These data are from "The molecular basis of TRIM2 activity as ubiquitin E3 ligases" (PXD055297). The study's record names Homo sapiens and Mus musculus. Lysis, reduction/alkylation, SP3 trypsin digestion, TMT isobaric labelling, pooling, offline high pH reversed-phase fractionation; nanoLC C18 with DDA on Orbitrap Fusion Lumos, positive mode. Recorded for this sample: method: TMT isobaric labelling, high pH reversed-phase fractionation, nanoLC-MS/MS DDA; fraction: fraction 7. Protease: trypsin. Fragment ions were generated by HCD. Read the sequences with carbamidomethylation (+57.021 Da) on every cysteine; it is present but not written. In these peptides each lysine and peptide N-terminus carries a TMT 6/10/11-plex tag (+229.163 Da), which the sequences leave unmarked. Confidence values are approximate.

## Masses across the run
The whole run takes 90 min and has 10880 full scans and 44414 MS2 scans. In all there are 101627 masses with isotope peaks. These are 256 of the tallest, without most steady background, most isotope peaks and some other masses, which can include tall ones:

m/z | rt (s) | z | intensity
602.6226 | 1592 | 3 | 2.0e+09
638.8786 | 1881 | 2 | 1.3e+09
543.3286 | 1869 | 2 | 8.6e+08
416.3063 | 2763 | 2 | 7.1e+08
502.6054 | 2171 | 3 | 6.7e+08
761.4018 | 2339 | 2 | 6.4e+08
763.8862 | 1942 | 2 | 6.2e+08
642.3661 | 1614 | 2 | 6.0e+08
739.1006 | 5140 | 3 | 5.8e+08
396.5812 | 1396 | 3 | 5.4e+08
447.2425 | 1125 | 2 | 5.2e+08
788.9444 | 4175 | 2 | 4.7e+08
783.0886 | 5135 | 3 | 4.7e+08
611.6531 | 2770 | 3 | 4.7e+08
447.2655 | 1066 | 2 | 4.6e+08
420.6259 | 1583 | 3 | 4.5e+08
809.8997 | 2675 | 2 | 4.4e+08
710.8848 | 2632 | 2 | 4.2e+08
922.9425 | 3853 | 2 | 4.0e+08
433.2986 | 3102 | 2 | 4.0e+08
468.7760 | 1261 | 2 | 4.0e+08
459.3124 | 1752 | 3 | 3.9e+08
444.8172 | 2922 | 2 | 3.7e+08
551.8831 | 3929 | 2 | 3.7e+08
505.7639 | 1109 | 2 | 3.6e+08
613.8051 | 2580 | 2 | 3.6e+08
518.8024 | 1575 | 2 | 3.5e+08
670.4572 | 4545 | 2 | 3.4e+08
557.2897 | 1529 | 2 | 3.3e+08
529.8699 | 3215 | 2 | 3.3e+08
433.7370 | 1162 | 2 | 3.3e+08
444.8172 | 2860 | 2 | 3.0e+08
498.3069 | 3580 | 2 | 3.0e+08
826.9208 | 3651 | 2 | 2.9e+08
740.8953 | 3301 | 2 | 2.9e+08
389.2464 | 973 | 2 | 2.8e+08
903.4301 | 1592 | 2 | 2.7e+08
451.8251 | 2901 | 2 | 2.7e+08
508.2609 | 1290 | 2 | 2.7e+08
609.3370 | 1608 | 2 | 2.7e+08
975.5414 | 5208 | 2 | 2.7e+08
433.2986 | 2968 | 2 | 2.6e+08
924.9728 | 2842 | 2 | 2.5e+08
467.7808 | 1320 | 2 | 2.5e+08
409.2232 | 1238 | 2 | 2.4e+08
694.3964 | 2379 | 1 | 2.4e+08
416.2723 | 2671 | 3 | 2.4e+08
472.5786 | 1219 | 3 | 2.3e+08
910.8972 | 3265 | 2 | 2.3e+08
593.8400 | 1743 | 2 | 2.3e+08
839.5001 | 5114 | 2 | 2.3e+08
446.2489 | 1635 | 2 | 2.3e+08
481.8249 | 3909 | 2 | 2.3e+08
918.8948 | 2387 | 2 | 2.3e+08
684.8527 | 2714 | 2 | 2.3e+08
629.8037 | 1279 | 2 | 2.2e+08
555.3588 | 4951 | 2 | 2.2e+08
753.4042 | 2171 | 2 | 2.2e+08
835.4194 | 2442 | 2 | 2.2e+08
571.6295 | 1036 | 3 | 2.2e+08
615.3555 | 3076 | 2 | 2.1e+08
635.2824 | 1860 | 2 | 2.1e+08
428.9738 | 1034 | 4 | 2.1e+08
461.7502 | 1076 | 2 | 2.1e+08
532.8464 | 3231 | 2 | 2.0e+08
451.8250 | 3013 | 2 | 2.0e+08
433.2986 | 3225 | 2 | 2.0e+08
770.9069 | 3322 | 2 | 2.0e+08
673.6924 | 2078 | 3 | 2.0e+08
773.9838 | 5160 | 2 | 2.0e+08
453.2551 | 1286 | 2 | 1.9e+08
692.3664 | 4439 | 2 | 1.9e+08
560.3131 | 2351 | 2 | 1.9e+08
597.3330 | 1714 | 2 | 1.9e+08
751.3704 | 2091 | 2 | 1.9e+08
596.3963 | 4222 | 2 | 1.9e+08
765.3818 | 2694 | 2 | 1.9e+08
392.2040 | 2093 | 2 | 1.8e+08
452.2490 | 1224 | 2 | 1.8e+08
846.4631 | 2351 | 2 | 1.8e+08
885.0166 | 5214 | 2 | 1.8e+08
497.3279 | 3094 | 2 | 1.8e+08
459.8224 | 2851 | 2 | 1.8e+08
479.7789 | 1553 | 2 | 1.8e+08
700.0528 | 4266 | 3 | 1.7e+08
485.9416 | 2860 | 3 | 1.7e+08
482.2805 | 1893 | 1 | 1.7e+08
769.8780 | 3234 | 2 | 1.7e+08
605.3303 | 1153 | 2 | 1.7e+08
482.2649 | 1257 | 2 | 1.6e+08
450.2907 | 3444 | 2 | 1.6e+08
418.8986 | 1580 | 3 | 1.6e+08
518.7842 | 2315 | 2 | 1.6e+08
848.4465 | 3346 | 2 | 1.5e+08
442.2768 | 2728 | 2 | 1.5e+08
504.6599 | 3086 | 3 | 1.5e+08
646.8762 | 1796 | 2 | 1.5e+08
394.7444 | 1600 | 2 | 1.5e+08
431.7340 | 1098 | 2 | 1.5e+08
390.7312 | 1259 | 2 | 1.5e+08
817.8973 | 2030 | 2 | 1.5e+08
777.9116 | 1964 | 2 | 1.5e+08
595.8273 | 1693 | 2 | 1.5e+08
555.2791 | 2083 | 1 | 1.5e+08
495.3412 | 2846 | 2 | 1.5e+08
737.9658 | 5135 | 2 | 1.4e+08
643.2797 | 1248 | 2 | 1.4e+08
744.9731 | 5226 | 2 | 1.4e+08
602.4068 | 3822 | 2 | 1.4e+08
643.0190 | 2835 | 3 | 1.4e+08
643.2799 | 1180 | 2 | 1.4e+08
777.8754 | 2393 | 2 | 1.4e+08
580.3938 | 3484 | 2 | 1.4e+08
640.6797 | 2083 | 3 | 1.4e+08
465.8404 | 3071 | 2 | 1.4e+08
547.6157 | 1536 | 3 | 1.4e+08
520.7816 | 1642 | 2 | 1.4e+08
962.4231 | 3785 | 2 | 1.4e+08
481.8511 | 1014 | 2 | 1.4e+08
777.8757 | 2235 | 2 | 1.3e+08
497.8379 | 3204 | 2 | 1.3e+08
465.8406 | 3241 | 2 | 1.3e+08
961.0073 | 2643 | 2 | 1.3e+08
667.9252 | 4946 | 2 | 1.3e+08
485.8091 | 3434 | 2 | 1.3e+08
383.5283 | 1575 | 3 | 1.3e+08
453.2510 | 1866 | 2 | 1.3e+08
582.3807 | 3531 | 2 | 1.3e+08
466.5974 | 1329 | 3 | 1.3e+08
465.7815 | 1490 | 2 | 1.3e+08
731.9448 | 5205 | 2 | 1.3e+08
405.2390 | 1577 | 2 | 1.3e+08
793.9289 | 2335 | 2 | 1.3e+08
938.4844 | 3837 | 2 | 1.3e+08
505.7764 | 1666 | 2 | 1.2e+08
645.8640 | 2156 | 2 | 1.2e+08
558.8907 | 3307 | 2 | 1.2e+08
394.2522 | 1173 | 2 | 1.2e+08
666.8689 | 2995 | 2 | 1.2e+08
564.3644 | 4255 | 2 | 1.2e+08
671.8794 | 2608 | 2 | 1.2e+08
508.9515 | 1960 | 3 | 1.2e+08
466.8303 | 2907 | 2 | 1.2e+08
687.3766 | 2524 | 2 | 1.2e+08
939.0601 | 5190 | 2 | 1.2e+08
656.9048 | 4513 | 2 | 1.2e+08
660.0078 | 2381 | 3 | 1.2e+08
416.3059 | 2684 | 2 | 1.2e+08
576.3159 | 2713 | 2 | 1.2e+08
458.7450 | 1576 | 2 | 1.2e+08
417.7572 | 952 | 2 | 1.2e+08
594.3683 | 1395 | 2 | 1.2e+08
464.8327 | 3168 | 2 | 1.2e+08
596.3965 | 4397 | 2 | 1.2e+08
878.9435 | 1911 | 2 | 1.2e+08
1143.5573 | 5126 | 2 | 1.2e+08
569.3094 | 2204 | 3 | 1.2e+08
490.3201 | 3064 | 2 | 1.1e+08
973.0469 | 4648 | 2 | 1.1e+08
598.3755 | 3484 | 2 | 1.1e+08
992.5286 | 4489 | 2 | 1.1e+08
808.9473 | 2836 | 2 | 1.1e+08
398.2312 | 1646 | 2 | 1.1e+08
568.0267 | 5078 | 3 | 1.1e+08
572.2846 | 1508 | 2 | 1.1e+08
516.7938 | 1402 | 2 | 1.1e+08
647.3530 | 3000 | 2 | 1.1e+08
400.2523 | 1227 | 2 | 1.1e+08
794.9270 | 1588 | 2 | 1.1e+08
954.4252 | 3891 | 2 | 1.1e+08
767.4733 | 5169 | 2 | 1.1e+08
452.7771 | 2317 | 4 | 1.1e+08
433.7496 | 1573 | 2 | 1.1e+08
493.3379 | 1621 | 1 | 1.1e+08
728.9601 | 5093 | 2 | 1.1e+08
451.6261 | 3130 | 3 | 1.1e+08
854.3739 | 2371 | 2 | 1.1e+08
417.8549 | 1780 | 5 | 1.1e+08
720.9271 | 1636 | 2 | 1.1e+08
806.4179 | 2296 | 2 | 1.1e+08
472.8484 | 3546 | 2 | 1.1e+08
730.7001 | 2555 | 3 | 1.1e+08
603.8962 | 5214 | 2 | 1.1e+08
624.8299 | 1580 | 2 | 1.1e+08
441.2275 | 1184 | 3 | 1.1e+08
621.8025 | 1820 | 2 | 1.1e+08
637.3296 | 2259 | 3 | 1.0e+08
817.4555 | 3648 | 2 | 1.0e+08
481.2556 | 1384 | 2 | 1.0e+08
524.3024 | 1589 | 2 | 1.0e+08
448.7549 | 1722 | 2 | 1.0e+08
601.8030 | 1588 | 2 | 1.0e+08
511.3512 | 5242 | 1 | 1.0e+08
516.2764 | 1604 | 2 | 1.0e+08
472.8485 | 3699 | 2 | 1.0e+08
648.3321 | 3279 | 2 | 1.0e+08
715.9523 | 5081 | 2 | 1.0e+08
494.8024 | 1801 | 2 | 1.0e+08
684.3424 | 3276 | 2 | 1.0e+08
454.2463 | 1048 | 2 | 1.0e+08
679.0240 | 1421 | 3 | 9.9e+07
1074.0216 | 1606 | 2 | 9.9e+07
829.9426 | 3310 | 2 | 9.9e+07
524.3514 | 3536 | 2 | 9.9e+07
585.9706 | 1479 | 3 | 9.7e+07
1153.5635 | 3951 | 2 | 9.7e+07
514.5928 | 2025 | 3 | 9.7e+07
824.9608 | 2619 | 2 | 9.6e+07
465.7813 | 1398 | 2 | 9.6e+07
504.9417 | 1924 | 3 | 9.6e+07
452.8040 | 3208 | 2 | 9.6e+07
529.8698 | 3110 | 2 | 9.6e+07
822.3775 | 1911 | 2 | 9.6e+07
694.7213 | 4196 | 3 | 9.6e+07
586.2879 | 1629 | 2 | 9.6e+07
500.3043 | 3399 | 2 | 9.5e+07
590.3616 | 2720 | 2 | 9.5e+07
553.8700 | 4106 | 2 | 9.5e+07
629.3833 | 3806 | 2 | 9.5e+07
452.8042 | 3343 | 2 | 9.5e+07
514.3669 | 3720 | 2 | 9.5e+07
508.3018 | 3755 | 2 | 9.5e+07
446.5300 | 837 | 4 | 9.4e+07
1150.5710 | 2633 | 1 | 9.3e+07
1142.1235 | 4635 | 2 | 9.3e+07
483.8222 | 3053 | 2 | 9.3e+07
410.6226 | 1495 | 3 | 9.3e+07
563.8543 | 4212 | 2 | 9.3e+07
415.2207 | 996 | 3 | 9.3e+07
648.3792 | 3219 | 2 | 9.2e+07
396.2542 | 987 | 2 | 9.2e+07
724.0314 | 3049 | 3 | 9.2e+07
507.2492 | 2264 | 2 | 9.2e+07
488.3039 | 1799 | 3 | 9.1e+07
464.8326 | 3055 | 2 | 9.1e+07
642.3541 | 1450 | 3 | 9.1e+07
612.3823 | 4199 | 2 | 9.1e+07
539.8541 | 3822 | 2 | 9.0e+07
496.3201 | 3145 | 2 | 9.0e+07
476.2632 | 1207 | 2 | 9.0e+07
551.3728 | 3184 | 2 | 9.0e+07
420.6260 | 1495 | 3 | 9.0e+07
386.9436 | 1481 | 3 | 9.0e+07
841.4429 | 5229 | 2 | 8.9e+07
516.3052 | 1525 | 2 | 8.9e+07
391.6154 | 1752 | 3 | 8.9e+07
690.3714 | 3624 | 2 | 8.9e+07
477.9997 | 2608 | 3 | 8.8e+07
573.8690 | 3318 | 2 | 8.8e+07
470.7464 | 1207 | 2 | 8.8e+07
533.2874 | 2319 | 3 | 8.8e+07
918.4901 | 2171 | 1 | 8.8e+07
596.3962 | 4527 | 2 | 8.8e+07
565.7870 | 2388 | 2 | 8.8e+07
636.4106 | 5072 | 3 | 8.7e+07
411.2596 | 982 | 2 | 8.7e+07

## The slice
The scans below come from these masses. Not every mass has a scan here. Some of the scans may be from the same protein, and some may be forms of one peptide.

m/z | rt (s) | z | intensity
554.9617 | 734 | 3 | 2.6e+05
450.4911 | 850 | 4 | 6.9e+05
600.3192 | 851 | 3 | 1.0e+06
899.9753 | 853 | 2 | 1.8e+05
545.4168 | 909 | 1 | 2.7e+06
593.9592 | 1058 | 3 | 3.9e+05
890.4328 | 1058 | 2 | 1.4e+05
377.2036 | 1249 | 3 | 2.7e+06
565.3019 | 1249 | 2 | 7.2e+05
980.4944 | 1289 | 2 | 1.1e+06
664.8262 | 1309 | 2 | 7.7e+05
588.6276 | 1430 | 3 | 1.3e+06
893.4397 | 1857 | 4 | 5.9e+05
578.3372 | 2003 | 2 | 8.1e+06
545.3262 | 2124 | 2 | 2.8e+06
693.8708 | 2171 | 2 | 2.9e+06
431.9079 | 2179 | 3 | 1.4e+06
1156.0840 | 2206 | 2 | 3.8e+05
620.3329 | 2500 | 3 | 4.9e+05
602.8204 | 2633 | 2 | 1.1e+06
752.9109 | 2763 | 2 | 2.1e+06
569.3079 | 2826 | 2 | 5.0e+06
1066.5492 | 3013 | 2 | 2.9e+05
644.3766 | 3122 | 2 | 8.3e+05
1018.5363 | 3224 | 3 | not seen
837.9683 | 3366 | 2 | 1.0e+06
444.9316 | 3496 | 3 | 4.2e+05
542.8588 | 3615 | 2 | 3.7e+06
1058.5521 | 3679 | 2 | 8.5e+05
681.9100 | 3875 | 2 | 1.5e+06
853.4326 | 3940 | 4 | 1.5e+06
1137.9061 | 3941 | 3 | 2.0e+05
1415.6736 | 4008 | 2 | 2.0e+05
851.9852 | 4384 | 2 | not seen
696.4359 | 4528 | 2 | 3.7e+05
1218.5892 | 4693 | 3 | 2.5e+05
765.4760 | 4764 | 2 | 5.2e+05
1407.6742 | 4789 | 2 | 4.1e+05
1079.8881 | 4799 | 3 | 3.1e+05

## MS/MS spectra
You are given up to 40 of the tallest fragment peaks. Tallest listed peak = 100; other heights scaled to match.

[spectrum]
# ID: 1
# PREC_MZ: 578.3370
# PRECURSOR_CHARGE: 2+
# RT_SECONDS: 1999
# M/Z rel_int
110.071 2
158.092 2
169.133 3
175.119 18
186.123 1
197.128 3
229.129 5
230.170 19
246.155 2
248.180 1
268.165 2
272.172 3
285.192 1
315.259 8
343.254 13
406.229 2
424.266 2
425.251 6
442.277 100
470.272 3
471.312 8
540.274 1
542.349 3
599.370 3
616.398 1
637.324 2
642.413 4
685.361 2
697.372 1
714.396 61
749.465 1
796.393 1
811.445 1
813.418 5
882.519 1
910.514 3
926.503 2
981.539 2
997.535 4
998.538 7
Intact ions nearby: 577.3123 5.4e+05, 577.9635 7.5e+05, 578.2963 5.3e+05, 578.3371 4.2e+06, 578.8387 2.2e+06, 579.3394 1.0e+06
Marked peaks: 175.119 y1 +R, 246.155 y2 +A, 442.277 y4 +PV, 685.361 y7 +AGD, 813.418 y8 +Q, 343.254 b1 +I, 471.312 b2 +Q, 542.349 b3 +A, 599.370 b4 +G, 714.396 b5 +D, 811.445 b6 +P, 910.514 b7 +V, 158.092 y1-NH3, 229.129 y2-NH3, 424.266 y4-H2O, 425.251 y4-NH3, 540.274 y5-NH3, 796.393 y8-NH3, 697.372 b5-NH3, 315.259 a1, 882.519 a7, 169.133 int(PV-CO), 197.128 int(PV), 268.165 int(PVA), 230.170 tag ion
Putative peptide: IQAGDPVAR
Certainty: 0.99

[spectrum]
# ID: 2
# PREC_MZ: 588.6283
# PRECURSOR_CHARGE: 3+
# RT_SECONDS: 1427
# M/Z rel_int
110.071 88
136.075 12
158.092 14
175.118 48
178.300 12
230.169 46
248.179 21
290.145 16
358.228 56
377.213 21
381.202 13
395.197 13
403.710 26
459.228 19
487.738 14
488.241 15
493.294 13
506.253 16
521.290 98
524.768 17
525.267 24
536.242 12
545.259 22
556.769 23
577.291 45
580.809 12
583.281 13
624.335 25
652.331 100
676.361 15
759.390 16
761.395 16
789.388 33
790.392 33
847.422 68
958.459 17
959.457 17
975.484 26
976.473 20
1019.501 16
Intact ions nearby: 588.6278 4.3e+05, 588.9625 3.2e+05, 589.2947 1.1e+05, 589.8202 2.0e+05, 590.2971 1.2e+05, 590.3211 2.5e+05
Marked peaks: 175.118 y1 +R, 377.213 y3 +TT, 506.253 y4 +E, 577.291 y5 +A, 676.361 y6 +V, 847.422 y8 +GN, 975.484 y9 +Q, 488.241 y9 2+, 556.769 y10 2+ +H, 358.228 b1 +Q, 521.290 b2 +Y, 652.331 b3 +M, 789.388 b4 +H, 395.197 b4 2+, 459.228 b5 2+ +Q, 487.738 b6 2+ +G, 158.092 y1-NH3, 958.459 y9-NH3, 536.242 b7-NH3 2+, 493.294 a2, 624.335 a3, 761.395 a4, 110.071 imm. H, 136.075 imm. Y, 230.169 tag ion, 790.392 b4 isotope, 959.457 y9-NH3 isotope
Putative peptide: QYMHQGNVAETTR
Certainty: 0.95
Not ruled out: QFM[Oxidation]HQGNVAETTR (prob. 0.05)
Different peptides fit this precursor.

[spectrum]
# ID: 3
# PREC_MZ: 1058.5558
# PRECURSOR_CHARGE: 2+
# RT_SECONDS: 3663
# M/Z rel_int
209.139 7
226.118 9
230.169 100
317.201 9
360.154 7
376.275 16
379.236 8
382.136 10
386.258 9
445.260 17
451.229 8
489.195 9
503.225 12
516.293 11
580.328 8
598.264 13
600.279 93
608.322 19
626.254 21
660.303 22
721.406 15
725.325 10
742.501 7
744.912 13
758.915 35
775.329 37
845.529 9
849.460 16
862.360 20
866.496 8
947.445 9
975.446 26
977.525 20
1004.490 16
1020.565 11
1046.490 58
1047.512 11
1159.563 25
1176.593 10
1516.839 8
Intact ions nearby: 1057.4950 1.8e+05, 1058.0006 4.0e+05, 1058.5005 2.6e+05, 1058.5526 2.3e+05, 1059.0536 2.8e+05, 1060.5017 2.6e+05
Marked peaks: 503.225 y4, 600.279 y5 +P, 660.303 b4, 775.329 b5 +D, 862.360 b6 +S, 975.446 b7 +L, 1046.490 b8 +A, 1159.563 b9 +I, 758.915 b10 2+ +K, 947.445 a7, 226.118 int(PQ), 451.229 int(PPQQ), 230.169 tag ion
Putative peptide: GEEDDSLAIKPPQQM
Certainty: 0.99

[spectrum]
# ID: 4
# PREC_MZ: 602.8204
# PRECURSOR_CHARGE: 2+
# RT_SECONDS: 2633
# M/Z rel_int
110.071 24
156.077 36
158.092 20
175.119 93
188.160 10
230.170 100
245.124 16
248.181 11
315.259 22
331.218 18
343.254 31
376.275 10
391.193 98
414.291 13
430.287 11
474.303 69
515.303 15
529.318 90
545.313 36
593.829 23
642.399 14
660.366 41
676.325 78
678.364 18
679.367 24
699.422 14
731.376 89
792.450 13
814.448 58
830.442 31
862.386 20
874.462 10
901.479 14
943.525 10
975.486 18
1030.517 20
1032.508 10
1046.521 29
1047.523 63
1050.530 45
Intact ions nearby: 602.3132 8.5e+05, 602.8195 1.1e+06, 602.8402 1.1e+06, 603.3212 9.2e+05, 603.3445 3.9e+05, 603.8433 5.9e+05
Marked peaks: 175.119 y1 +R, 391.193 y3 +SE, 676.325 y6 +LGD, 862.386 y8 +AD, 343.254 b1 +L, 414.291 b2 +A, 529.318 b3 +D, 642.399 b4 +L, 699.422 b5 +G, 814.448 b6 +D, 901.479 b7 +S, 1030.517 b8 +E, 158.092 y1-NH3, 315.259 a1, 230.170 tag ion
Putative peptide: LADLGDSER
Certainty: 0.99

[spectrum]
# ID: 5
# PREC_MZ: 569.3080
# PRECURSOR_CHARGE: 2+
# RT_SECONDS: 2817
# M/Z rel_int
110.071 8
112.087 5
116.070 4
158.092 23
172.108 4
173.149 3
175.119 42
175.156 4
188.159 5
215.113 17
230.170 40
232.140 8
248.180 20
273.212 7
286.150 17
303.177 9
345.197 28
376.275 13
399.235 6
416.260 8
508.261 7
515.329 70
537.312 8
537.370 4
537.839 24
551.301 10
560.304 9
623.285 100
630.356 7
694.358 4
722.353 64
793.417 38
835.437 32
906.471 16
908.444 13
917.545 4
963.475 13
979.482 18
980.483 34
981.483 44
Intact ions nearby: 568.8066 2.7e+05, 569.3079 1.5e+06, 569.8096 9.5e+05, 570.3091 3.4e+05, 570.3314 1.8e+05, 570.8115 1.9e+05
Marked peaks: 175.119 y1 +R, 232.140 y2 +G, 303.177 y3 +A, 416.260 y4 +L, 515.329 y5 +V, 630.356 y6 +D, 793.417 y7 +Y, 345.197 b1 +D, 508.261 b2 +Y, 623.285 b3 +D, 722.353 b4 +V, 835.437 b5 +L, 906.471 b6 +A, 158.092 y1-NH3, 215.113 y2-NH3, 286.150 y3-NH3, 399.235 y4-NH3, 694.358 a4, 560.304 parent-H2O 2+, 112.087 imm. R-NH3, 230.170 tag ion
Putative peptide: DYDVLAGR
Certainty: 0.99

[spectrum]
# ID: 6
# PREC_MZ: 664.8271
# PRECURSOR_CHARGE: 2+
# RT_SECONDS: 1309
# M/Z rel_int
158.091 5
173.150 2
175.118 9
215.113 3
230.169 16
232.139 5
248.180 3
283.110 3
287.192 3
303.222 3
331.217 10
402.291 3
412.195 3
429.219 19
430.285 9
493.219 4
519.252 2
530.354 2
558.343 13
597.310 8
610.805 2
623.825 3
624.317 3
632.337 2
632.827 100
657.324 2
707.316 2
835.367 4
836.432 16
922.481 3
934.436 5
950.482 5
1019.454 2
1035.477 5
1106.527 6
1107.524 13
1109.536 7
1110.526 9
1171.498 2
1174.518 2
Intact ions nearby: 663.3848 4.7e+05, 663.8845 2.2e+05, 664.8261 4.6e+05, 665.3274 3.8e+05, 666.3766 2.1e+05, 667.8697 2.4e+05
Marked peaks: 175.118 y1 +R, 232.139 y2 +G, 493.219 y4 +NM[Oxidation], 331.217 b1 +T, 430.285 b2 +V, 558.343 b3 +Q, 836.432 b5 +YD, 950.482 b6 +N, 158.091 y1-NH3, 215.113 y2-NH3, 429.219 y4-CH4SO, 835.367 y7-CH4SO, 934.436 y8-CH4SO, 303.222 a1, 402.291 a2, 530.354 a3, 922.481 a6, 632.827 parent-CH4SO 2+, 230.169 tag ion
Putative peptide: TVQYDNM[Oxidation]GR
Certainty: 0.99

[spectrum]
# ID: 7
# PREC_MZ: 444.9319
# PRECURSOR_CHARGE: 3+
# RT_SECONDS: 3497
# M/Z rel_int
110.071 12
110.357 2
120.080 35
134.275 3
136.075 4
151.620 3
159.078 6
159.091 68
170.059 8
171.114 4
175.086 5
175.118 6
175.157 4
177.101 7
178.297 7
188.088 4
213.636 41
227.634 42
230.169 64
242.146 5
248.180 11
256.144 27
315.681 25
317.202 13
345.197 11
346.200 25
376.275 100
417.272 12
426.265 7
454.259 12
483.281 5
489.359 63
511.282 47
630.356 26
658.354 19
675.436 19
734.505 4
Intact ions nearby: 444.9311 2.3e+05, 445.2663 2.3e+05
Marked peaks: 376.275 y1 +K, 489.359 y2 +L, 675.436 y3 +W, 317.202 b1 +S, 454.259 b2 +H, 227.634 b2 2+, 511.282 b3 +G, 256.144 b3 2+, 658.354 b4 +F, 426.265 a2, 630.356 a4, 110.071 imm. H, 120.080 imm. F, 159.091 imm. W, 230.169 tag ion
Putative peptide: SHGFWLK
Certainty: 0.98

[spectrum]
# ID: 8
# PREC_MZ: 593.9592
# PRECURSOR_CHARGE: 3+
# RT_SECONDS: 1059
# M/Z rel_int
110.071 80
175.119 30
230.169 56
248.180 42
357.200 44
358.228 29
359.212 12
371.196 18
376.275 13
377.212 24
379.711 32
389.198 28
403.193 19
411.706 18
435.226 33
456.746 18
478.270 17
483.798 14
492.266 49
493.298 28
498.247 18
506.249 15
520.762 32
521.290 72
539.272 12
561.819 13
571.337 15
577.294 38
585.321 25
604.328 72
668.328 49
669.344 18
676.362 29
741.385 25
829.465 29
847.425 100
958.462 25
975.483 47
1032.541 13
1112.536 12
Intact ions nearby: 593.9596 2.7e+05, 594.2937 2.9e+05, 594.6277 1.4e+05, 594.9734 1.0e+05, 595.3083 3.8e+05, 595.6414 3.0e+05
Compared with scan 2, the neutral mass is about 15.99 Da heavier. Recurring here: scan 2's b2, y1, y3, y4, y5, y6, y8 and y9. Shifted by that mass, divided by the ion's charge: that scan's b3 to 668.328, b4 2+ to 403.193.
Marked peaks: 175.119 y1 +R, 377.212 y3 +TT, 506.249 y4 +E, 577.294 y5 +A, 676.362 y6 +V, 847.425 y8 +GN, 975.483 y9 +Q, 1112.536 y10 +H, 358.228 b1 +Q, 521.290 b2 +Y, 668.328 b3 +M[Oxidation], 403.193 b4 2+ +H, 958.462 y9-NH3, 604.328 b3-CH4SO, 741.385 b4-CH4SO, 493.298 a2, 110.071 imm. H, 230.169 tag ion
Putative peptide: QYM[Oxidation]HQGNVAETTR
Certainty: 0.99

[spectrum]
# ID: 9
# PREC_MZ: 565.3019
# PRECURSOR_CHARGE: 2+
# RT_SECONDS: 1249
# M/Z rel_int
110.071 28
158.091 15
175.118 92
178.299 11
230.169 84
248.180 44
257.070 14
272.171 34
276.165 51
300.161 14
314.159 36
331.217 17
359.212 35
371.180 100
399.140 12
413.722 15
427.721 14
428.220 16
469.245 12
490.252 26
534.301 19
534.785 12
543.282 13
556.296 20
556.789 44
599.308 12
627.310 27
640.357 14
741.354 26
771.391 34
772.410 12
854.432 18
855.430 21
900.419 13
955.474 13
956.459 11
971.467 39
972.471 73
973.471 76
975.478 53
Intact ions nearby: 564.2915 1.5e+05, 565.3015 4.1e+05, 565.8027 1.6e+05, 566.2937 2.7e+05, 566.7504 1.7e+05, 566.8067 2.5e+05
Marked peaks: 175.118 y1 +R, 276.165 y2 +T, 771.391 y6, 359.212 b1 +E, 490.252 b2 +M, 627.310 b3 +H, 741.354 b4 +N, 371.180 b4 2+, 854.432 b5 +L, 427.721 b5 2+, 158.091 y1-NH3, 331.217 a1, 556.296 parent-H2O 2+, 556.789 parent-NH3 2+, 110.071 imm. H, 230.169 tag ion
Putative peptide: EMHNLTR
Certainty: 0.98

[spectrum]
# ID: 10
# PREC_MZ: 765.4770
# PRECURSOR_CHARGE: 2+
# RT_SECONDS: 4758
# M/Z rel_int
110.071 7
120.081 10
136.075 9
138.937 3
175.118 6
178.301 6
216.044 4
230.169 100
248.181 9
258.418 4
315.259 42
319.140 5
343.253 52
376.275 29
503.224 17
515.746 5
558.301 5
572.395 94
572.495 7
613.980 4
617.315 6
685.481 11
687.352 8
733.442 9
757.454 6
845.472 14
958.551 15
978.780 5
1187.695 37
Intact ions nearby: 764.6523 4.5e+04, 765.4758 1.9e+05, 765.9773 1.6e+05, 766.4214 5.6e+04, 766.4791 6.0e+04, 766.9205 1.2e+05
Marked peaks: 376.275 y1 +K, 572.395 y3 +PV, 685.481 y4 +I, 1187.695 y8, 343.253 b1 +I, 845.472 b5, 958.551 b6 +I, 315.259 a1, 319.140 int(W[Trp->Kynurenin]Q), 503.224 int(PSW[Trp->Kynurenin]Q), 230.169 tag ion
Putative peptide: IPSW[Trp->Kynurenin]QIPVK
Certainty: 0.85
Not ruled out: another sequence or form (prob. 0.15)

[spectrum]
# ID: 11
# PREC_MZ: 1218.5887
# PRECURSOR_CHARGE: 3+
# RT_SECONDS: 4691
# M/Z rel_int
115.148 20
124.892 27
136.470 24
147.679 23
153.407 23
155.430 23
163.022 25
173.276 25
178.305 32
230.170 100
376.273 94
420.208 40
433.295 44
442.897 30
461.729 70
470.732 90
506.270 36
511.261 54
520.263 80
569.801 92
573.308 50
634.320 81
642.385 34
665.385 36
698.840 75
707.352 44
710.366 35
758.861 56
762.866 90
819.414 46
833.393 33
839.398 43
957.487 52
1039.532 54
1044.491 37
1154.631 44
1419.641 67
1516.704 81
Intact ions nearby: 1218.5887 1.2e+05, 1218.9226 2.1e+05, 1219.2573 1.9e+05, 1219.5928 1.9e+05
Marked peaks: 376.273 y1 +K, 433.295 y2 +G, 665.385 y4 +MT, 957.487 y6 +EY, 1419.641 y10, 1516.704 y11 +P, 758.861 y11 2+, 573.308 b3 +DID, 710.366 b4 +H, 839.398 b5 +E, 420.208 b5 2+, 470.732 b6 2+ +T, 1039.532 b7 +V, 520.263 b7 2+, 569.801 b8 2+ +V, 634.320 b9 2+ +E, 698.840 b10 2+ +E, 762.866 b11 2+ +Q, 819.414 b12 2+ +I, 461.729 b6-H2O 2+, 511.261 b7-H2O 2+, 230.170 tag ion
Putative peptide: DIDHETVVEEQIIGENSPPDYSEYMTGK
Certainty: 0.99

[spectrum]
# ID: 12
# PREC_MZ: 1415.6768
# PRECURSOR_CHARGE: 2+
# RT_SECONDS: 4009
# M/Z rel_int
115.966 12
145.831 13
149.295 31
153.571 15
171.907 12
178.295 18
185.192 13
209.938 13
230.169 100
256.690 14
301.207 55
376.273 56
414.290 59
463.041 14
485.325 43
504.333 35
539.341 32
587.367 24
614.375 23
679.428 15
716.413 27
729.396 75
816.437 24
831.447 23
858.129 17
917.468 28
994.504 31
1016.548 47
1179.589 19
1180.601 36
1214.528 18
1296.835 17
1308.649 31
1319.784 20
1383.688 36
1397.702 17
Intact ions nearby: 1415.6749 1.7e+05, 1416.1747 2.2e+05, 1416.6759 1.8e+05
Marked peaks: 376.273 y1 +K, 504.333 y2 +Q, 301.207 b1 +A, 414.290 b2 +L, 485.325 b3 +A, 614.375 b4 +E, 729.396 b5 +D, 816.437 b6 +S, 917.468 b7 +T, 1016.548 b8 +V, 1179.589 b9 +Y, 1308.649 b10 +E, 587.367 y3-CH4SO, 716.413 y4-CH4SO, 994.504 y6-CH4SO, 1180.601 y8-CH4SO, 230.169 tag ion
Putative peptide: ALAEDSTVYEYDSVYDEM[Oxidation]QK
Certainty: 0.98

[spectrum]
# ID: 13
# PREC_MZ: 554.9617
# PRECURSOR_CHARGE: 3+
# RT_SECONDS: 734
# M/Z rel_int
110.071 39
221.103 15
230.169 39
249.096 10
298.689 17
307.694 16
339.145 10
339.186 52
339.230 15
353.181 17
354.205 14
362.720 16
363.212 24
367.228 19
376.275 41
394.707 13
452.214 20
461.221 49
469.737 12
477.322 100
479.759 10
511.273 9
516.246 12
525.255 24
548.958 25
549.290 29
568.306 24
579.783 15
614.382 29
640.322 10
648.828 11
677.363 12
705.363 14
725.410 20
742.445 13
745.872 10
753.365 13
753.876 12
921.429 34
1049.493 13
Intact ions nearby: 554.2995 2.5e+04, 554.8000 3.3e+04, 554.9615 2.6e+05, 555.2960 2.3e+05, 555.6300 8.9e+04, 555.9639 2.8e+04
Marked peaks: 376.275 y1 +K, 477.322 y2 +T, 614.382 y3 +H, 307.694 y3 2+, 742.445 y4 +Q, 479.759 y6 2+ +TD, 648.828 y10 2+, 367.228 b1 +H, 511.273 b3 +GS, 568.306 b4 +G, 705.363 b5 +H, 353.181 b5 2+, 921.429 b7 +TD, 461.221 b7 2+, 1049.493 b8 +Q, 525.255 b8 2+, 298.689 y3-H2O 2+, 725.410 y4-NH3, 362.720 y4-H2O 2+, 363.212 y4-NH3 2+, 640.322 y10-NH3 2+, 394.707 b6-H2O 2+, 452.214 b7-H2O 2+, 516.246 b8-H2O 2+, 339.230 a1, 677.363 a5, 548.958 parent-H2O 3+, 549.290 parent-NH3 3+, 110.071 imm. H, 230.169 tag ion
Putative peptide: HGSGHTDQHTK
Certainty: 0.99

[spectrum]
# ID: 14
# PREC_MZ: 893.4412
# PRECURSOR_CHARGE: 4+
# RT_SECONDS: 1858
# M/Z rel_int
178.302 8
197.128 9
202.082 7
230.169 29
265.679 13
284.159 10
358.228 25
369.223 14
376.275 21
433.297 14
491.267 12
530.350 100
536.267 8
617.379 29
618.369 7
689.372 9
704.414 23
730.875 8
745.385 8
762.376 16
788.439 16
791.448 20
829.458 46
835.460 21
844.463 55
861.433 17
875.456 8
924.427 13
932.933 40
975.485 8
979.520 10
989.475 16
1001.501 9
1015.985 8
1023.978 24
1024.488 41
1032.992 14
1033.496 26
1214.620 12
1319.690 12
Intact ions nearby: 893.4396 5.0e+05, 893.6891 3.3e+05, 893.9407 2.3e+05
Marked peaks: 376.275 y1 +K, 433.297 y2 +G, 530.350 y3 +P, 265.679 y3 2+, 617.379 y4 +S, 704.414 y5 +S, 791.448 y6 +S, 979.520 y8 +ST, 491.267 b3 +SSS, 762.376 b6 +PSS, 1001.501 b9 +PAA, 1214.620 b11 +VN, 932.933 b17 2+, 989.475 b18 2+ +I, 1032.992 b19 2+ +S, 875.456 y7-NH3, 924.427 b17-NH3 2+, 1023.978 b19-H2O 2+, 1024.488 b19-NH3 2+, 197.128 int(PV), 202.082 int(SN), 284.159 int(SPV), 230.169 tag ion, 1033.496 b19 2+ isotope
Putative peptide: SSSPSSPAAVNHHSSSDISPVSNESTSSSPGK with an M+1 precursor
Certainty: 0.90

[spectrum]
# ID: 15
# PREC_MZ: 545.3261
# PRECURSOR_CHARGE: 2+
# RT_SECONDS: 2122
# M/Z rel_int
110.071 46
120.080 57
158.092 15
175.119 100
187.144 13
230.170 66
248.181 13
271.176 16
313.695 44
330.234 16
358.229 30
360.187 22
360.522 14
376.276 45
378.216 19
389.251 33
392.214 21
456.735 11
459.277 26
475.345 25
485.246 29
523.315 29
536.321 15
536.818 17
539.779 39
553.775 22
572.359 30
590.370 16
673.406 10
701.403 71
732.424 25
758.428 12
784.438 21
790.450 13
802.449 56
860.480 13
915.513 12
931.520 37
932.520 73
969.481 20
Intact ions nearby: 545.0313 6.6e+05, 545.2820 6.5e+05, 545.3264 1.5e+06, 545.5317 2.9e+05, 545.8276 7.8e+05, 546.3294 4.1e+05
Marked peaks: 175.119 y1 +R, 389.251 y3 +TI, 732.424 y6 +TLE, 358.229 b1 +Q, 459.277 b2 +T, 572.359 b3 +L, 701.403 b4 +E, 802.449 b5 +T, 158.092 y1-NH3, 271.176 y2-NH3, 784.438 b5-H2O, 330.234 a1, 673.406 a4, 536.321 parent-H2O 2+, 536.818 parent-NH3 2+, 230.170 tag ion
Putative peptide: QTLETIR
Certainty: 0.99

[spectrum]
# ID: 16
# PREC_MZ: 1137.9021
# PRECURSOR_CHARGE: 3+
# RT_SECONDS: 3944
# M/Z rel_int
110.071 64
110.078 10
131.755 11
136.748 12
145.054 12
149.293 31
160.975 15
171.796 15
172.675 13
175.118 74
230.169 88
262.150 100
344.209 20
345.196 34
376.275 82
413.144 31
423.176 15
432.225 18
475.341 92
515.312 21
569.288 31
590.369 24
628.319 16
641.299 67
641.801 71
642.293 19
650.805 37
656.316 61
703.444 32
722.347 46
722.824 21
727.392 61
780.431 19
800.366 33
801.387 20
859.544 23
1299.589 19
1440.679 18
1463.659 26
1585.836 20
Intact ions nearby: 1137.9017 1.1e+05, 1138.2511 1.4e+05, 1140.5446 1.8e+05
Marked peaks: 376.275 y1 +K, 475.341 y2 +V, 590.369 y3 +D, 703.444 y4 +L, 859.544 y6 +GV, 345.196 b1 +D, 432.225 b2 +S, 569.288 b3 +H, 656.316 b4 +S, 1299.589 b11, 800.366 b13 2+ +YH, 641.299 b11-H2O 2+, 722.824 b12-H2O 2+, 628.319 a4, 110.071 imm. H, 230.169 tag ion, 641.801 b11-H2O 2+ isotope
Putative peptide: DSHSPEGSTATYHLLGPQ[Deamidated]EEGEGVLDVK
Certainty: 0.70
Not ruled out: DSHSPEGSTATYHLLGPQEEGEGVLDVK with an M+1 precursor (prob. 0.15)
The 1 Da shift has two readings: isotope or deamidation.

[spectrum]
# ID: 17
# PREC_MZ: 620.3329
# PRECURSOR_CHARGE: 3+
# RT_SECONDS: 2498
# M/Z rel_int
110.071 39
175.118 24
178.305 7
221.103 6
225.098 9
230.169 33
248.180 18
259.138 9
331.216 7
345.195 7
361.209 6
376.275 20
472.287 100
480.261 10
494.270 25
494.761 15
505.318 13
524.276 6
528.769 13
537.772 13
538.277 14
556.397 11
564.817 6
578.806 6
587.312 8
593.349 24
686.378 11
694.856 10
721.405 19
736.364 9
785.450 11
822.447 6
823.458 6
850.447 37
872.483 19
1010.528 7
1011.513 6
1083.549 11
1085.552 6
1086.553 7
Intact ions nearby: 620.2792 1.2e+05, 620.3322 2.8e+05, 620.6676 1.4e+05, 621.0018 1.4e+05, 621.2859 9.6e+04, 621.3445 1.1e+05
Marked peaks: 175.118 y1 +R, 472.287 y4 +PVT, 587.312 y5 +D, 686.378 y6 +V, 785.450 y7 +V, 872.483 y8 +S, 331.216 b1 +T, 593.349 b3 +YV, 721.405 b4 +Q, 850.447 b5 +E, 537.772 b7 2+ +HS, 259.138 y2-NH3, 528.769 b7-H2O 2+, 822.447 a5, 225.098 int(HS), 110.071 imm. H, 230.169 tag ion, 538.277 b7 2+ isotope, 823.458 a5 isotope
Putative peptide: TYVQEHSVVDPVTR
Certainty: 0.99

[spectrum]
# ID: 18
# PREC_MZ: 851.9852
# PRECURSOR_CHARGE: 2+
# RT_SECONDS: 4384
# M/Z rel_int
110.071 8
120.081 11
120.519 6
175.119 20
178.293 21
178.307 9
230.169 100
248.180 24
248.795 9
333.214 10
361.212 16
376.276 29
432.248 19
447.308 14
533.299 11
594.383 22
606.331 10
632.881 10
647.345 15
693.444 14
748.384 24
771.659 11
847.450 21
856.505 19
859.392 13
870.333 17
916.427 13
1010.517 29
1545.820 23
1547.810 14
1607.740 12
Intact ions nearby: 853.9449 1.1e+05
Marked peaks: 376.276 y1 +K, 447.308 y2 +A, 594.383 y3 +F, 693.444 y4 +V, 856.505 y5 +Y, 361.212 b1 +M, 432.248 b2 +A, 533.299 b3 +T, 647.345 b4 +N, 748.384 b5 +T, 847.450 b6 +V, 1010.517 b7 +Y, 333.214 a1, 120.081 imm. F, 230.169 tag ion
Putative peptide: MATNTVYVFAK
Certainty: 0.99

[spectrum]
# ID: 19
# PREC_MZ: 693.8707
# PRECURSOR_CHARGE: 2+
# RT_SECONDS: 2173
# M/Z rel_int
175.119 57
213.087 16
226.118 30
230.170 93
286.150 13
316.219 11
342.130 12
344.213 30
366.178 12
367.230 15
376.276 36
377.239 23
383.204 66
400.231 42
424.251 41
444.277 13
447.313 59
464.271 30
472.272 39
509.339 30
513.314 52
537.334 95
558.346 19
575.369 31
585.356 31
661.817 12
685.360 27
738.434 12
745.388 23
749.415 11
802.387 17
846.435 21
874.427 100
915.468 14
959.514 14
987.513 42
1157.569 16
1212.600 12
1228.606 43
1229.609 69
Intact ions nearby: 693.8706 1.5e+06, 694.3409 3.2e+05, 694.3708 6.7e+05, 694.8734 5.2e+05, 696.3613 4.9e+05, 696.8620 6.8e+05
Marked peaks: 175.119 y1 +R, 400.231 y3 +PQ, 513.314 y4 +I, 802.387 y6 +CE, 915.468 y7 +L, 344.213 b1 +N, 472.272 b2 +Q, 585.356 b3 +L, 745.388 b4 +C, 874.427 b5 +E, 987.513 b6 +I, 286.150 y2-NH3, 383.204 y3-NH3, 316.219 a1, 444.277 a2, 846.435 a5, 959.514 a6, 685.360 parent-NH3 2+, 226.118 int(PQ), 230.170 tag ion
Putative peptide: NQLCEIPQR
Certainty: 0.99

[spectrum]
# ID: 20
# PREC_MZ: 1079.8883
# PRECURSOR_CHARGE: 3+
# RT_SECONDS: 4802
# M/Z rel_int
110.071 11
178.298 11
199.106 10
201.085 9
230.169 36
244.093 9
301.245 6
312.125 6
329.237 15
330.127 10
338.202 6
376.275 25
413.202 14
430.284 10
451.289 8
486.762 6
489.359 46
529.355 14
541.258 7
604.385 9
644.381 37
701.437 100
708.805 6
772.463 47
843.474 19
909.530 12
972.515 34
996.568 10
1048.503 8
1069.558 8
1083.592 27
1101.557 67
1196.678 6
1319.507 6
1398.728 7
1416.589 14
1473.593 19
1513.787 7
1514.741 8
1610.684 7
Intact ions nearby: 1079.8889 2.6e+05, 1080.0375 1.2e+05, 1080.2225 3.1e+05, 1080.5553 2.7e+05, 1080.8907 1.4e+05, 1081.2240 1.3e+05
Marked peaks: 376.275 y1 +K, 489.359 y2 +L, 604.385 y3 +D, 701.437 y4 +P, 909.530 y6 +HA, 996.568 y7 +S, 1083.592 y8 +S, 1196.678 y9 +I, 329.237 b1 +V, 430.284 b2 +T, 529.355 b3 +V, 644.381 b4 +D, 843.474 b6 +QA, 972.515 b7 +E, 1101.557 b8 +E, 1398.728 b11 +PTV, 301.245 a1, 199.106 int(PT), 201.085 int(AE), 244.093 int(DQ), 330.127 int(AEE), 413.202 int(PTVD), 541.258 int(PTVDQ), 110.071 imm. H, 230.169 tag ion
Putative peptide: VTVDQAEEPTVDQAEEAISSHAPDLK
Certainty: 0.99

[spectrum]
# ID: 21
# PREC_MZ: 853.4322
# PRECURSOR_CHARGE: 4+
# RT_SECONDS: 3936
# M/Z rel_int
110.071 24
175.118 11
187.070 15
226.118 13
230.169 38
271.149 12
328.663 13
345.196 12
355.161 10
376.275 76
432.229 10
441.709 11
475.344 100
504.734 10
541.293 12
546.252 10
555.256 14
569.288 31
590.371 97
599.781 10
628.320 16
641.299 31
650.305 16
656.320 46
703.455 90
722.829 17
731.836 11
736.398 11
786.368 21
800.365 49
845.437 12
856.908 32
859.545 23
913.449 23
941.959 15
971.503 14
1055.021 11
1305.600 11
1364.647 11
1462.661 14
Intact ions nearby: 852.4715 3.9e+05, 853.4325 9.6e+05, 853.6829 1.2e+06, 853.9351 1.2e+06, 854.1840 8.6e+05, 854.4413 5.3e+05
Marked peaks: 376.275 y1 +K, 475.344 y2 +V, 590.371 y3 +D, 703.455 y4 +L, 859.545 y6 +GV, 345.196 b1 +D, 432.229 b2 +S, 569.288 b3 +H, 656.320 b4 +S, 328.663 b4 2+, 441.709 b6 2+ +PE, 599.781 b10 2+, 650.305 b11 2+ +T, 1462.661 b12 +Y, 731.836 b12 2+, 800.365 b13 2+ +H, 856.908 b14 2+ +L, 913.449 b15 2+ +L, 941.959 b16 2+ +G, 504.734 b8-H2O 2+, 555.256 b9-H2O 2+, 641.299 b11-H2O 2+, 722.829 b12-H2O 2+, 541.293 a3, 187.070 int(EG), 226.118 int(PQ), 355.161 int(PQE), 110.071 imm. H, 230.169 tag ion
Putative peptide: DSHSPEGSTATYHLLGPQEEGEGVLDVK
Certainty: 0.99

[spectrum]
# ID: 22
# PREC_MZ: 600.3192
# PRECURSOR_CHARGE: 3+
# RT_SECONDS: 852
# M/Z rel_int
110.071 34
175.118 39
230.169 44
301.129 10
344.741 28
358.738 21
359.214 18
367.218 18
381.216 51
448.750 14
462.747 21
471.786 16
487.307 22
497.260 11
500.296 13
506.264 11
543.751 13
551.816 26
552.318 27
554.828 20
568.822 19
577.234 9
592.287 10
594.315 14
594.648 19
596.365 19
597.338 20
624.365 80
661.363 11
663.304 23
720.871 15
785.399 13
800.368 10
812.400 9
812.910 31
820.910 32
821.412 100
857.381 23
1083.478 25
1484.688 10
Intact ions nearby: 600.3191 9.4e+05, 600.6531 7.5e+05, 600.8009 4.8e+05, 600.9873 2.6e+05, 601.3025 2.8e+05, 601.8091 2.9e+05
Marked peaks: 175.118 y1 +R, 663.304 y6, 800.368 y7 +H, 857.381 y8 +G, 1083.478 y10 +PE, 720.871 y11 2+ +K, 359.214 b1 +E, 358.738 b2 2+ +K, 471.786 b4 2+ +PE, 500.296 b5 2+ +G, 568.822 b6 2+ +H, 597.338 b7 2+ +G, 661.363 b8 2+ +Q, 812.910 b11 2+ +SSE, 594.315 parent-H2O 3+, 594.648 parent-NH3 3+, 110.071 imm. H, 230.169 tag ion
Putative peptide: EKPEGHGQSSER
Certainty: 0.99

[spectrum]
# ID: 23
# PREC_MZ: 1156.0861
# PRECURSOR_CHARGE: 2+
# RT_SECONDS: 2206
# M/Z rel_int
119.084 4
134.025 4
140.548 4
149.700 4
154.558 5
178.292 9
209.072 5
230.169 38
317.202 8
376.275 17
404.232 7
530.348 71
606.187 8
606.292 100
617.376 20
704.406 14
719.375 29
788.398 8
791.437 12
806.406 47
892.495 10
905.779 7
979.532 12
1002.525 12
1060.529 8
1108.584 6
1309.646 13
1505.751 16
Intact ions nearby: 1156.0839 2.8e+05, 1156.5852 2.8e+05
Marked peaks: 376.275 y1 +K, 530.348 y3 +PG, 617.376 y4 +S, 704.406 y5 +S, 791.437 y6 +S, 892.495 y7 +T, 979.532 y8 +S, 1108.584 y9 +E, 1309.646 y11 +SN, 1505.751 y13 +PV, 317.202 b1 +S, 404.232 b2 +S, 606.292 b4 +SD, 719.375 b5 +I, 806.406 b6 +S, 1002.525 b8 +PV, 788.398 b6-H2O, 230.169 tag ion
Putative peptide: SSSDISPVSNESTSSSPGK
Certainty: 0.99

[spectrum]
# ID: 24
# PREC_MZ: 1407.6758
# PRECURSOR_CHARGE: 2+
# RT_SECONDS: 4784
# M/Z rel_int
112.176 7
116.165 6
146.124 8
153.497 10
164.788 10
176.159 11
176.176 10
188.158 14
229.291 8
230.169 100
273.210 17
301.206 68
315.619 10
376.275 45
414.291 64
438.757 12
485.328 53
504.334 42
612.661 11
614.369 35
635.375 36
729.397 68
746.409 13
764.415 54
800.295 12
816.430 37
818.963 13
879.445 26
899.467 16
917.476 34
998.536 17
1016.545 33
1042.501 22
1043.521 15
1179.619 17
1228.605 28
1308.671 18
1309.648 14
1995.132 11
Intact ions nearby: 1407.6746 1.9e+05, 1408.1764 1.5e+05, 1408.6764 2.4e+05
Compared with scan 12, the neutral mass is about 16.00 Da lighter. The peaks in common include scan 12's b3, b4, b5, b6, b7, b8, y1 and y2.
Marked peaks: 376.275 y1 +K, 504.334 y2 +Q, 635.375 y3 +M, 764.415 y4 +E, 879.445 y5 +D, 1042.501 y6 +Y, 1228.605 y8 +SV, 301.206 b1 +A, 414.291 b2 +L, 485.328 b3 +A, 614.369 b4 +E, 729.397 b5 +D, 816.430 b6 +S, 917.476 b7 +T, 1016.545 b8 +V, 746.409 y4-H2O, 899.467 b7-H2O, 998.536 b8-H2O, 273.210 a1, 230.169 tag ion
Putative peptide: ALAEDSTVYEYDSVYDEMQK
Certainty: 0.99

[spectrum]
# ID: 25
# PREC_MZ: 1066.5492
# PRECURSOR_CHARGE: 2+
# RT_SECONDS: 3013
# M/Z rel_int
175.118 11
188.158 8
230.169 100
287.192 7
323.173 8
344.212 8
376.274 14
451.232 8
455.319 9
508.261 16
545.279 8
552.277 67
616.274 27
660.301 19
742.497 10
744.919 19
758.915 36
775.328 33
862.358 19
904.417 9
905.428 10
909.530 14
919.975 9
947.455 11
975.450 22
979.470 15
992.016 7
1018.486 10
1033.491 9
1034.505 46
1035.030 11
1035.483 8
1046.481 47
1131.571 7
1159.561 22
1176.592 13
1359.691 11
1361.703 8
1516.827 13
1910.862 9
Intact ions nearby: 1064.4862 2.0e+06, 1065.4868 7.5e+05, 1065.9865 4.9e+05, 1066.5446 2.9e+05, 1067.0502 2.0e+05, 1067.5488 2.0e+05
Marked peaks: 616.274 y5, 287.192 b1 +G, 545.279 b3 +EE, 660.301 b4 +D, 775.328 b5 +D, 862.358 b6 +S, 975.450 b7 +L, 1046.481 b8 +A, 1159.561 b9 +I, 1516.827 b10 +K, 758.915 b10 2+, 992.016 b14 2+, 947.455 a7, 1018.486 a8, 1131.571 a9, 230.169 tag ion
Putative peptide: GEEDDSLAIKP[Oxidation]PQQM
Certainty: 0.50
Not ruled out: GEEDDSLAIKPP[Oxidation]QQM (prob. 0.50)
The fragments leave the site open.

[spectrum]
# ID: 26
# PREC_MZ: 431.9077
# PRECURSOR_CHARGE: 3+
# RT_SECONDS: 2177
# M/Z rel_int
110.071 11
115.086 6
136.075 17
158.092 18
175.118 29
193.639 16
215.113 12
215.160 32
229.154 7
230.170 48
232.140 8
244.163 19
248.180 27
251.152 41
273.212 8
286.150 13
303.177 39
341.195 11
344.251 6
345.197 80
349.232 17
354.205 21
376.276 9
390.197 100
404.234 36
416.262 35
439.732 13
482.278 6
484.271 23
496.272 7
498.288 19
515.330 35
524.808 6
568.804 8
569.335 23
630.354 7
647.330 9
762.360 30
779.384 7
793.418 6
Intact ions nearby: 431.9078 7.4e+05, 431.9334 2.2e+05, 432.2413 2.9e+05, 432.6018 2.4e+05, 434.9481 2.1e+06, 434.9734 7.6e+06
Compared with scan 5, this peptide measures about 156.10 Da heavier. Shared peaks include that scan's y1, y2, y3, y4, y5, y6 and y7. Shifted by that mass: that scan's b3 to 779.384 (b4 here).
Marked peaks: 175.118 y1 +R, 232.140 y2 +G, 303.177 y3 +A, 416.262 y4 +L, 515.330 y5 +V, 630.354 y6 +D, 793.418 y7 +Y, 193.639 b1 2+ +R, 251.152 b2 2+ +D, 779.384 b4 +YD, 390.197 b4 2+, 439.732 b5 2+ +V, 496.272 b6 2+ +L, 158.092 y1-NH3, 215.113 y2-NH3, 286.150 y3-NH3, 484.271 b2-NH3, 647.330 b3-NH3, 762.360 b4-NH3, 136.075 imm. Y, 230.170 tag ion
Putative peptide: RDYDVLAGR
Certainty: 0.99

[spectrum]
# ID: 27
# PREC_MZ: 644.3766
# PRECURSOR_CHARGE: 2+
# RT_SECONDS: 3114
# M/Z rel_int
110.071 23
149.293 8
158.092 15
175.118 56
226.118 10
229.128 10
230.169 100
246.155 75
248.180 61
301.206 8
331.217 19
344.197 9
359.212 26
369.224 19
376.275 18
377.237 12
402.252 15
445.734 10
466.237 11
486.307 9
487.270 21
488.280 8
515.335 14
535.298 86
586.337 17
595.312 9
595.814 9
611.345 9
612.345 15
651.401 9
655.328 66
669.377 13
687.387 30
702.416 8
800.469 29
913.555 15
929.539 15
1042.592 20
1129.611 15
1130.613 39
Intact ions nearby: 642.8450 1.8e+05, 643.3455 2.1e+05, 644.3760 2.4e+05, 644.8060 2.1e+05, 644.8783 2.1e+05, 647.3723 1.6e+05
Marked peaks: 175.118 y1 +R, 246.155 y2 +A, 488.280 y4 +LE, 702.416 y6 +TL, 929.539 y8 +QV, 359.212 b1 +E, 487.270 b2 +Q, 586.337 b3 +V, 687.387 b4 +T, 800.469 b5 +L, 913.555 b6 +L, 1042.592 b7 +E, 158.092 y1-NH3, 229.128 y2-NH3, 669.377 b4-H2O, 331.217 a1, 230.169 tag ion
Putative peptide: EQVTLLEAR
Certainty: 0.99

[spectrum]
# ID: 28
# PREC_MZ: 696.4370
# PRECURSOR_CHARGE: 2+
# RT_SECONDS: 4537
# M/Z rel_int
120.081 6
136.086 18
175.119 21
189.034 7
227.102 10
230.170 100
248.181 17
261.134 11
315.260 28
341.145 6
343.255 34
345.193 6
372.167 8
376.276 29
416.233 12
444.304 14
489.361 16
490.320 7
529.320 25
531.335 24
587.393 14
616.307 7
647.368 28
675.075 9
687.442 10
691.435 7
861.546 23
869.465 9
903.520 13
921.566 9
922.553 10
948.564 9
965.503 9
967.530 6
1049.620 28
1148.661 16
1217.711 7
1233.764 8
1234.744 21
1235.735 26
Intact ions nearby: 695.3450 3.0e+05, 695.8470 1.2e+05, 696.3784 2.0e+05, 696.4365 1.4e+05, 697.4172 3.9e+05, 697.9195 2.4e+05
Marked peaks: 376.276 y1 +K, 489.361 y2 +L, 861.546 y5 +PFQ, 1049.620 y7 +TS, 343.255 b1 +I, 444.304 b2 +T, 531.335 b3 +S, 903.520 b6 +PFQ, 315.260 a1, 120.081 imm. F, 230.170 tag ion
Putative peptide: ITSPFQLK
Certainty: 0.95

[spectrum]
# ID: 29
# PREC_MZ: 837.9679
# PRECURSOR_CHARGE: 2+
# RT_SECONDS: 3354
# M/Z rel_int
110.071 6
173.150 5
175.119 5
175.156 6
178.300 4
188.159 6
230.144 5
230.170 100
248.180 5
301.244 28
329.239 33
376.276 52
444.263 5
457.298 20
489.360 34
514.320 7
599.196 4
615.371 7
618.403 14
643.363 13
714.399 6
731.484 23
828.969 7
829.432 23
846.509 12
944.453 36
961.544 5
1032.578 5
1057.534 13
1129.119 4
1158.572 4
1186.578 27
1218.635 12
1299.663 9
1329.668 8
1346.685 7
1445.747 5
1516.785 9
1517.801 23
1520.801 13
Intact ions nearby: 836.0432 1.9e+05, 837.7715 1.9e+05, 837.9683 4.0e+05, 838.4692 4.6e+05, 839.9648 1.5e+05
Marked peaks: 376.276 y1 +K, 489.360 y2 +I, 618.403 y3 +E, 731.484 y4 +L, 846.509 y5 +D, 961.544 y6 +D, 1032.578 y7 +A, 1218.635 y9 +GE, 329.239 b1 +V, 457.298 b2 +Q, 514.320 b3 +G, 643.363 b4 +E, 714.399 b5 +A, 829.432 b6 +D, 944.453 b7 +D, 1057.534 b8 +L, 1186.578 b9 +E, 1299.663 b10 +I, 1329.668 y10-NH3, 301.244 a1, 615.371 a4, 828.969 parent-H2O 2+, 230.170 tag ion
Putative peptide: VQGEADDLEIK
Certainty: 0.99

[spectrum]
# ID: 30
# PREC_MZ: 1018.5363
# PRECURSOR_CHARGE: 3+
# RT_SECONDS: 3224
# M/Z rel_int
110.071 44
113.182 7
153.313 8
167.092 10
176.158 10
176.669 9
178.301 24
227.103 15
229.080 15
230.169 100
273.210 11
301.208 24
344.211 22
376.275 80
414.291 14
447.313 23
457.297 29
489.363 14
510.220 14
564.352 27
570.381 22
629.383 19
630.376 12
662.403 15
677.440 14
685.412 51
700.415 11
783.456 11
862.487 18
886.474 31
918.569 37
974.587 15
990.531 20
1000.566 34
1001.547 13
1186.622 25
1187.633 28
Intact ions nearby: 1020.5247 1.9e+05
Marked peaks: 376.275 y1 +K, 447.313 y2 +A, 662.403 y4 +SQ, 862.487 y6 +AE, 990.531 y7 +Q, 301.208 b1 +A, 414.291 b2 +L, 629.383 b4 +SQ, 700.415 b5 +A, 886.474 b7 +GE, 1186.622 b11, 273.210 a1, 110.071 imm. H, 230.169 tag ion, 1187.633 b11 isotope
Putative peptide: ALSQAGEATAGHPEEATVIQAESQAK with an M+1 precursor
Certainty: 0.90

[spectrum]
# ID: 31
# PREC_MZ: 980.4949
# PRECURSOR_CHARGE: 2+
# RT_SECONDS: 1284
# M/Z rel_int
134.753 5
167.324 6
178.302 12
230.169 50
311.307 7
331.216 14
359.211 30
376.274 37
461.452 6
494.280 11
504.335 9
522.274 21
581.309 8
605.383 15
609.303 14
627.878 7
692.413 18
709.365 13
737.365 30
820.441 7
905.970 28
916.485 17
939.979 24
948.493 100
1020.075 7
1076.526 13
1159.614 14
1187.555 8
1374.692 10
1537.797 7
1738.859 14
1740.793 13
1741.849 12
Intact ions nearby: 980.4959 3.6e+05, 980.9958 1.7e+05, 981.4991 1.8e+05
Marked peaks: 376.274 y1 +K, 504.335 y2 +Q, 605.383 y3 +T, 692.413 y4 +S, 359.211 b1 +E, 522.274 b2 +Y, 609.303 b3 +S, 737.365 b4 +Q, 331.216 a1, 494.280 a2, 581.309 a3, 709.365 a4, 948.493 parent-CH4SO 2+, 230.169 tag ion
Putative peptide: EYSQM[Oxidation]QQQSTQK
Certainty: 0.99

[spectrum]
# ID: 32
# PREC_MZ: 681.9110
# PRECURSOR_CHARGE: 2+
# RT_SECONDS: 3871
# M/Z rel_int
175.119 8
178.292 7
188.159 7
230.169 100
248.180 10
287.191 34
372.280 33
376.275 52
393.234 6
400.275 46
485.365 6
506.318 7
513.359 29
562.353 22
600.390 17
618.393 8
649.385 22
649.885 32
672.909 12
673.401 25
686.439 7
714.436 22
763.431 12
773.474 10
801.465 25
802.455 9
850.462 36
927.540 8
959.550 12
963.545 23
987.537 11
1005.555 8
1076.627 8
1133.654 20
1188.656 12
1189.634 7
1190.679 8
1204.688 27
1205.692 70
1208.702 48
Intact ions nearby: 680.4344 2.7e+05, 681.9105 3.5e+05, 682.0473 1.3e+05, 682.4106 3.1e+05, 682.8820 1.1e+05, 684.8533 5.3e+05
Marked peaks: 376.275 y1 +K, 562.353 y2 +W, 649.385 y3 +S, 763.431 y4 +N, 850.462 y5 +S, 963.545 y6 +L, 1076.627 y7 +I, 287.191 b1 +G, 400.275 b2 +I, 513.359 b3 +L, 600.390 b4 +S, 714.436 b5 +N, 801.465 b6 +S, 987.537 b7 +W, 372.280 a2, 485.365 a3, 686.439 a5, 773.474 a6, 959.550 a7, 672.909 parent-H2O 2+, 673.401 parent-NH3 2+, 230.169 tag ion
Putative peptide: GILSNSWK
Certainty: 0.99

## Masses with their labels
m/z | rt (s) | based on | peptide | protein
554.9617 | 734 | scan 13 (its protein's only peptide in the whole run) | HGSGHTDQHTK | Ankrd11 (rests on one peptide)
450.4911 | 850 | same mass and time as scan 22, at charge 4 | EKPEGHGQSSER | Nsrp1
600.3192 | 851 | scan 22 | EKPEGHGQSSER | Nsrp1
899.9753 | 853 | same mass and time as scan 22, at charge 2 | EKPEGHGQSSER | Nsrp1
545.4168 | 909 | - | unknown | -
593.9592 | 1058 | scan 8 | QYM[Oxidation]HQGNVAETTR | Cc2d1b
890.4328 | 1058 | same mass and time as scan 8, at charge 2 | QYM[Oxidation]HQGNVAETTR | Cc2d1b
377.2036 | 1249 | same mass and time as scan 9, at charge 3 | EMHNLTR | Riok3
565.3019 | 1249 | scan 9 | EMHNLTR | Riok3
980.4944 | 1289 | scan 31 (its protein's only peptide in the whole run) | EYSQM[Oxidation]QQQSTQK | Phf10 (rests on one peptide)
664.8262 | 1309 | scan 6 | TVQYDNM[Oxidation]GR | Tenm4
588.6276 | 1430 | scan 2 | QYMHQGNVAETTR | Cc2d1b
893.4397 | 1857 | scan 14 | SSSPSSPAAVNHHSSSDISPVSNESTSSSPGK with an M+1 precursor | Pex14
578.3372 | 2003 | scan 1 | IQAGDPVAR | Polr2e
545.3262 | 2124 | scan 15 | QTLETIR | Tenm4
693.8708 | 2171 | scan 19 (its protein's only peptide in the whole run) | NQLCEIPQR | Lrrc40 (rests on one peptide)
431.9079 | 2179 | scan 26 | RDYDVLAGR | Tenm4 (or a close relative)
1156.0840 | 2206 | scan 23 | SSSDISPVSNESTSSSPGK | Pex14
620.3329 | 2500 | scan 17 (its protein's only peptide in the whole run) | TYVQEHSVVDPVTR | Prelid3b (rests on one peptide)
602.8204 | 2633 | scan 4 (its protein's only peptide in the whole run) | LADLGDSER | Gpkow (rests on one peptide)
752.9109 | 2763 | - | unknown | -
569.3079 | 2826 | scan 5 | DYDVLAGR | Tenm4 (or a close relative)
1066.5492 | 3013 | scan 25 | GEEDDSLAIKP[Oxidation]PQQM (site uncertain) | Cdk11b (or a close relative)
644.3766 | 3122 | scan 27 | EQVTLLEAR | Cc2d1b
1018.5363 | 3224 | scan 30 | ALSQAGEATAGHPEEATVIQAESQAK with an M+1 precursor | Akap5
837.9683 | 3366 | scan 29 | VQGEADDLEIK | Akap5
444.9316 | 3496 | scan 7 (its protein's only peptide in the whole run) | SHGFWLK | Tmem231 (rests on one peptide)
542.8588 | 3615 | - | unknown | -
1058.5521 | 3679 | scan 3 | GEEDDSLAIKPPQQM | Cdk11b (or a close relative)
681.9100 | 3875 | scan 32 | GILSNSWK | Ncbp3
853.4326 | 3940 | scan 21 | DSHSPEGSTATYHLLGPQEEGEGVLDVK | Pex14
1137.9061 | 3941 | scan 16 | DSHSPEGSTATYHLLGPQ[Deamidated]EEGEGVLDVK (uncertain) | Pex14
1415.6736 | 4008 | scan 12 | ALAEDSTVYEYDSVYDEM[Oxidation]QK | Nsrp1
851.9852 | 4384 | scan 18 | MATNTVYVFAK | Polr2b
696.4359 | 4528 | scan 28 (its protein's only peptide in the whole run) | ITSPFQLK | Smarca1 (rests on one peptide)
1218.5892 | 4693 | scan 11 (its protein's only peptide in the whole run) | DIDHETVVEEQIIGENSPPDYSEYMTGK | Yy1 (rests on one peptide)
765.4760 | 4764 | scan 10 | IPSW[Trp->Kynurenin]QIPVK | Pex14
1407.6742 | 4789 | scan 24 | ALAEDSTVYEYDSVYDEMQK | Nsrp1
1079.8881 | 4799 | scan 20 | VTVDQAEEPTVDQAEEAISSHAPDLK | Akap5

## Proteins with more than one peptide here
- Scans 2, 8 and 27: 2 peptides of Coiled-coil and C2 domain-containing protein 1B (Cc2d1b, Q8BRN9). These scans cover residues 525-533 and 630-642 of its 848 residues.
- Scans 5, 6, 15 and 26: 4 peptides of Teneurin-4 (Tenm4, Q3UHK6). These scans cover residues 1966-1972, 2169-2177 and 2421-2429 of its 2771 residues. 2 of the peptides could also come from a close relative.
- Scans 10, 14, 16, 21 and 23: 4 peptides of Peroxisomal membrane protein PEX14 (Pex14, Q9R0A0). These scans cover residues 238-306 of its 376 residues.
- Scans 12, 22 and 24: 2 peptides of Nuclear speckle splicing regulatory protein 1 (Nsrp1, Q5NCR9). These scans cover residues 64-83 and 424-435 of its 542 residues.
- Scans 20, 29 and 30: 3 peptides of A-kinase anchor protein 5 (Akap5, D3YVF0). These scans cover residues 147-157, 319-344 and 611-636 of its 745 residues.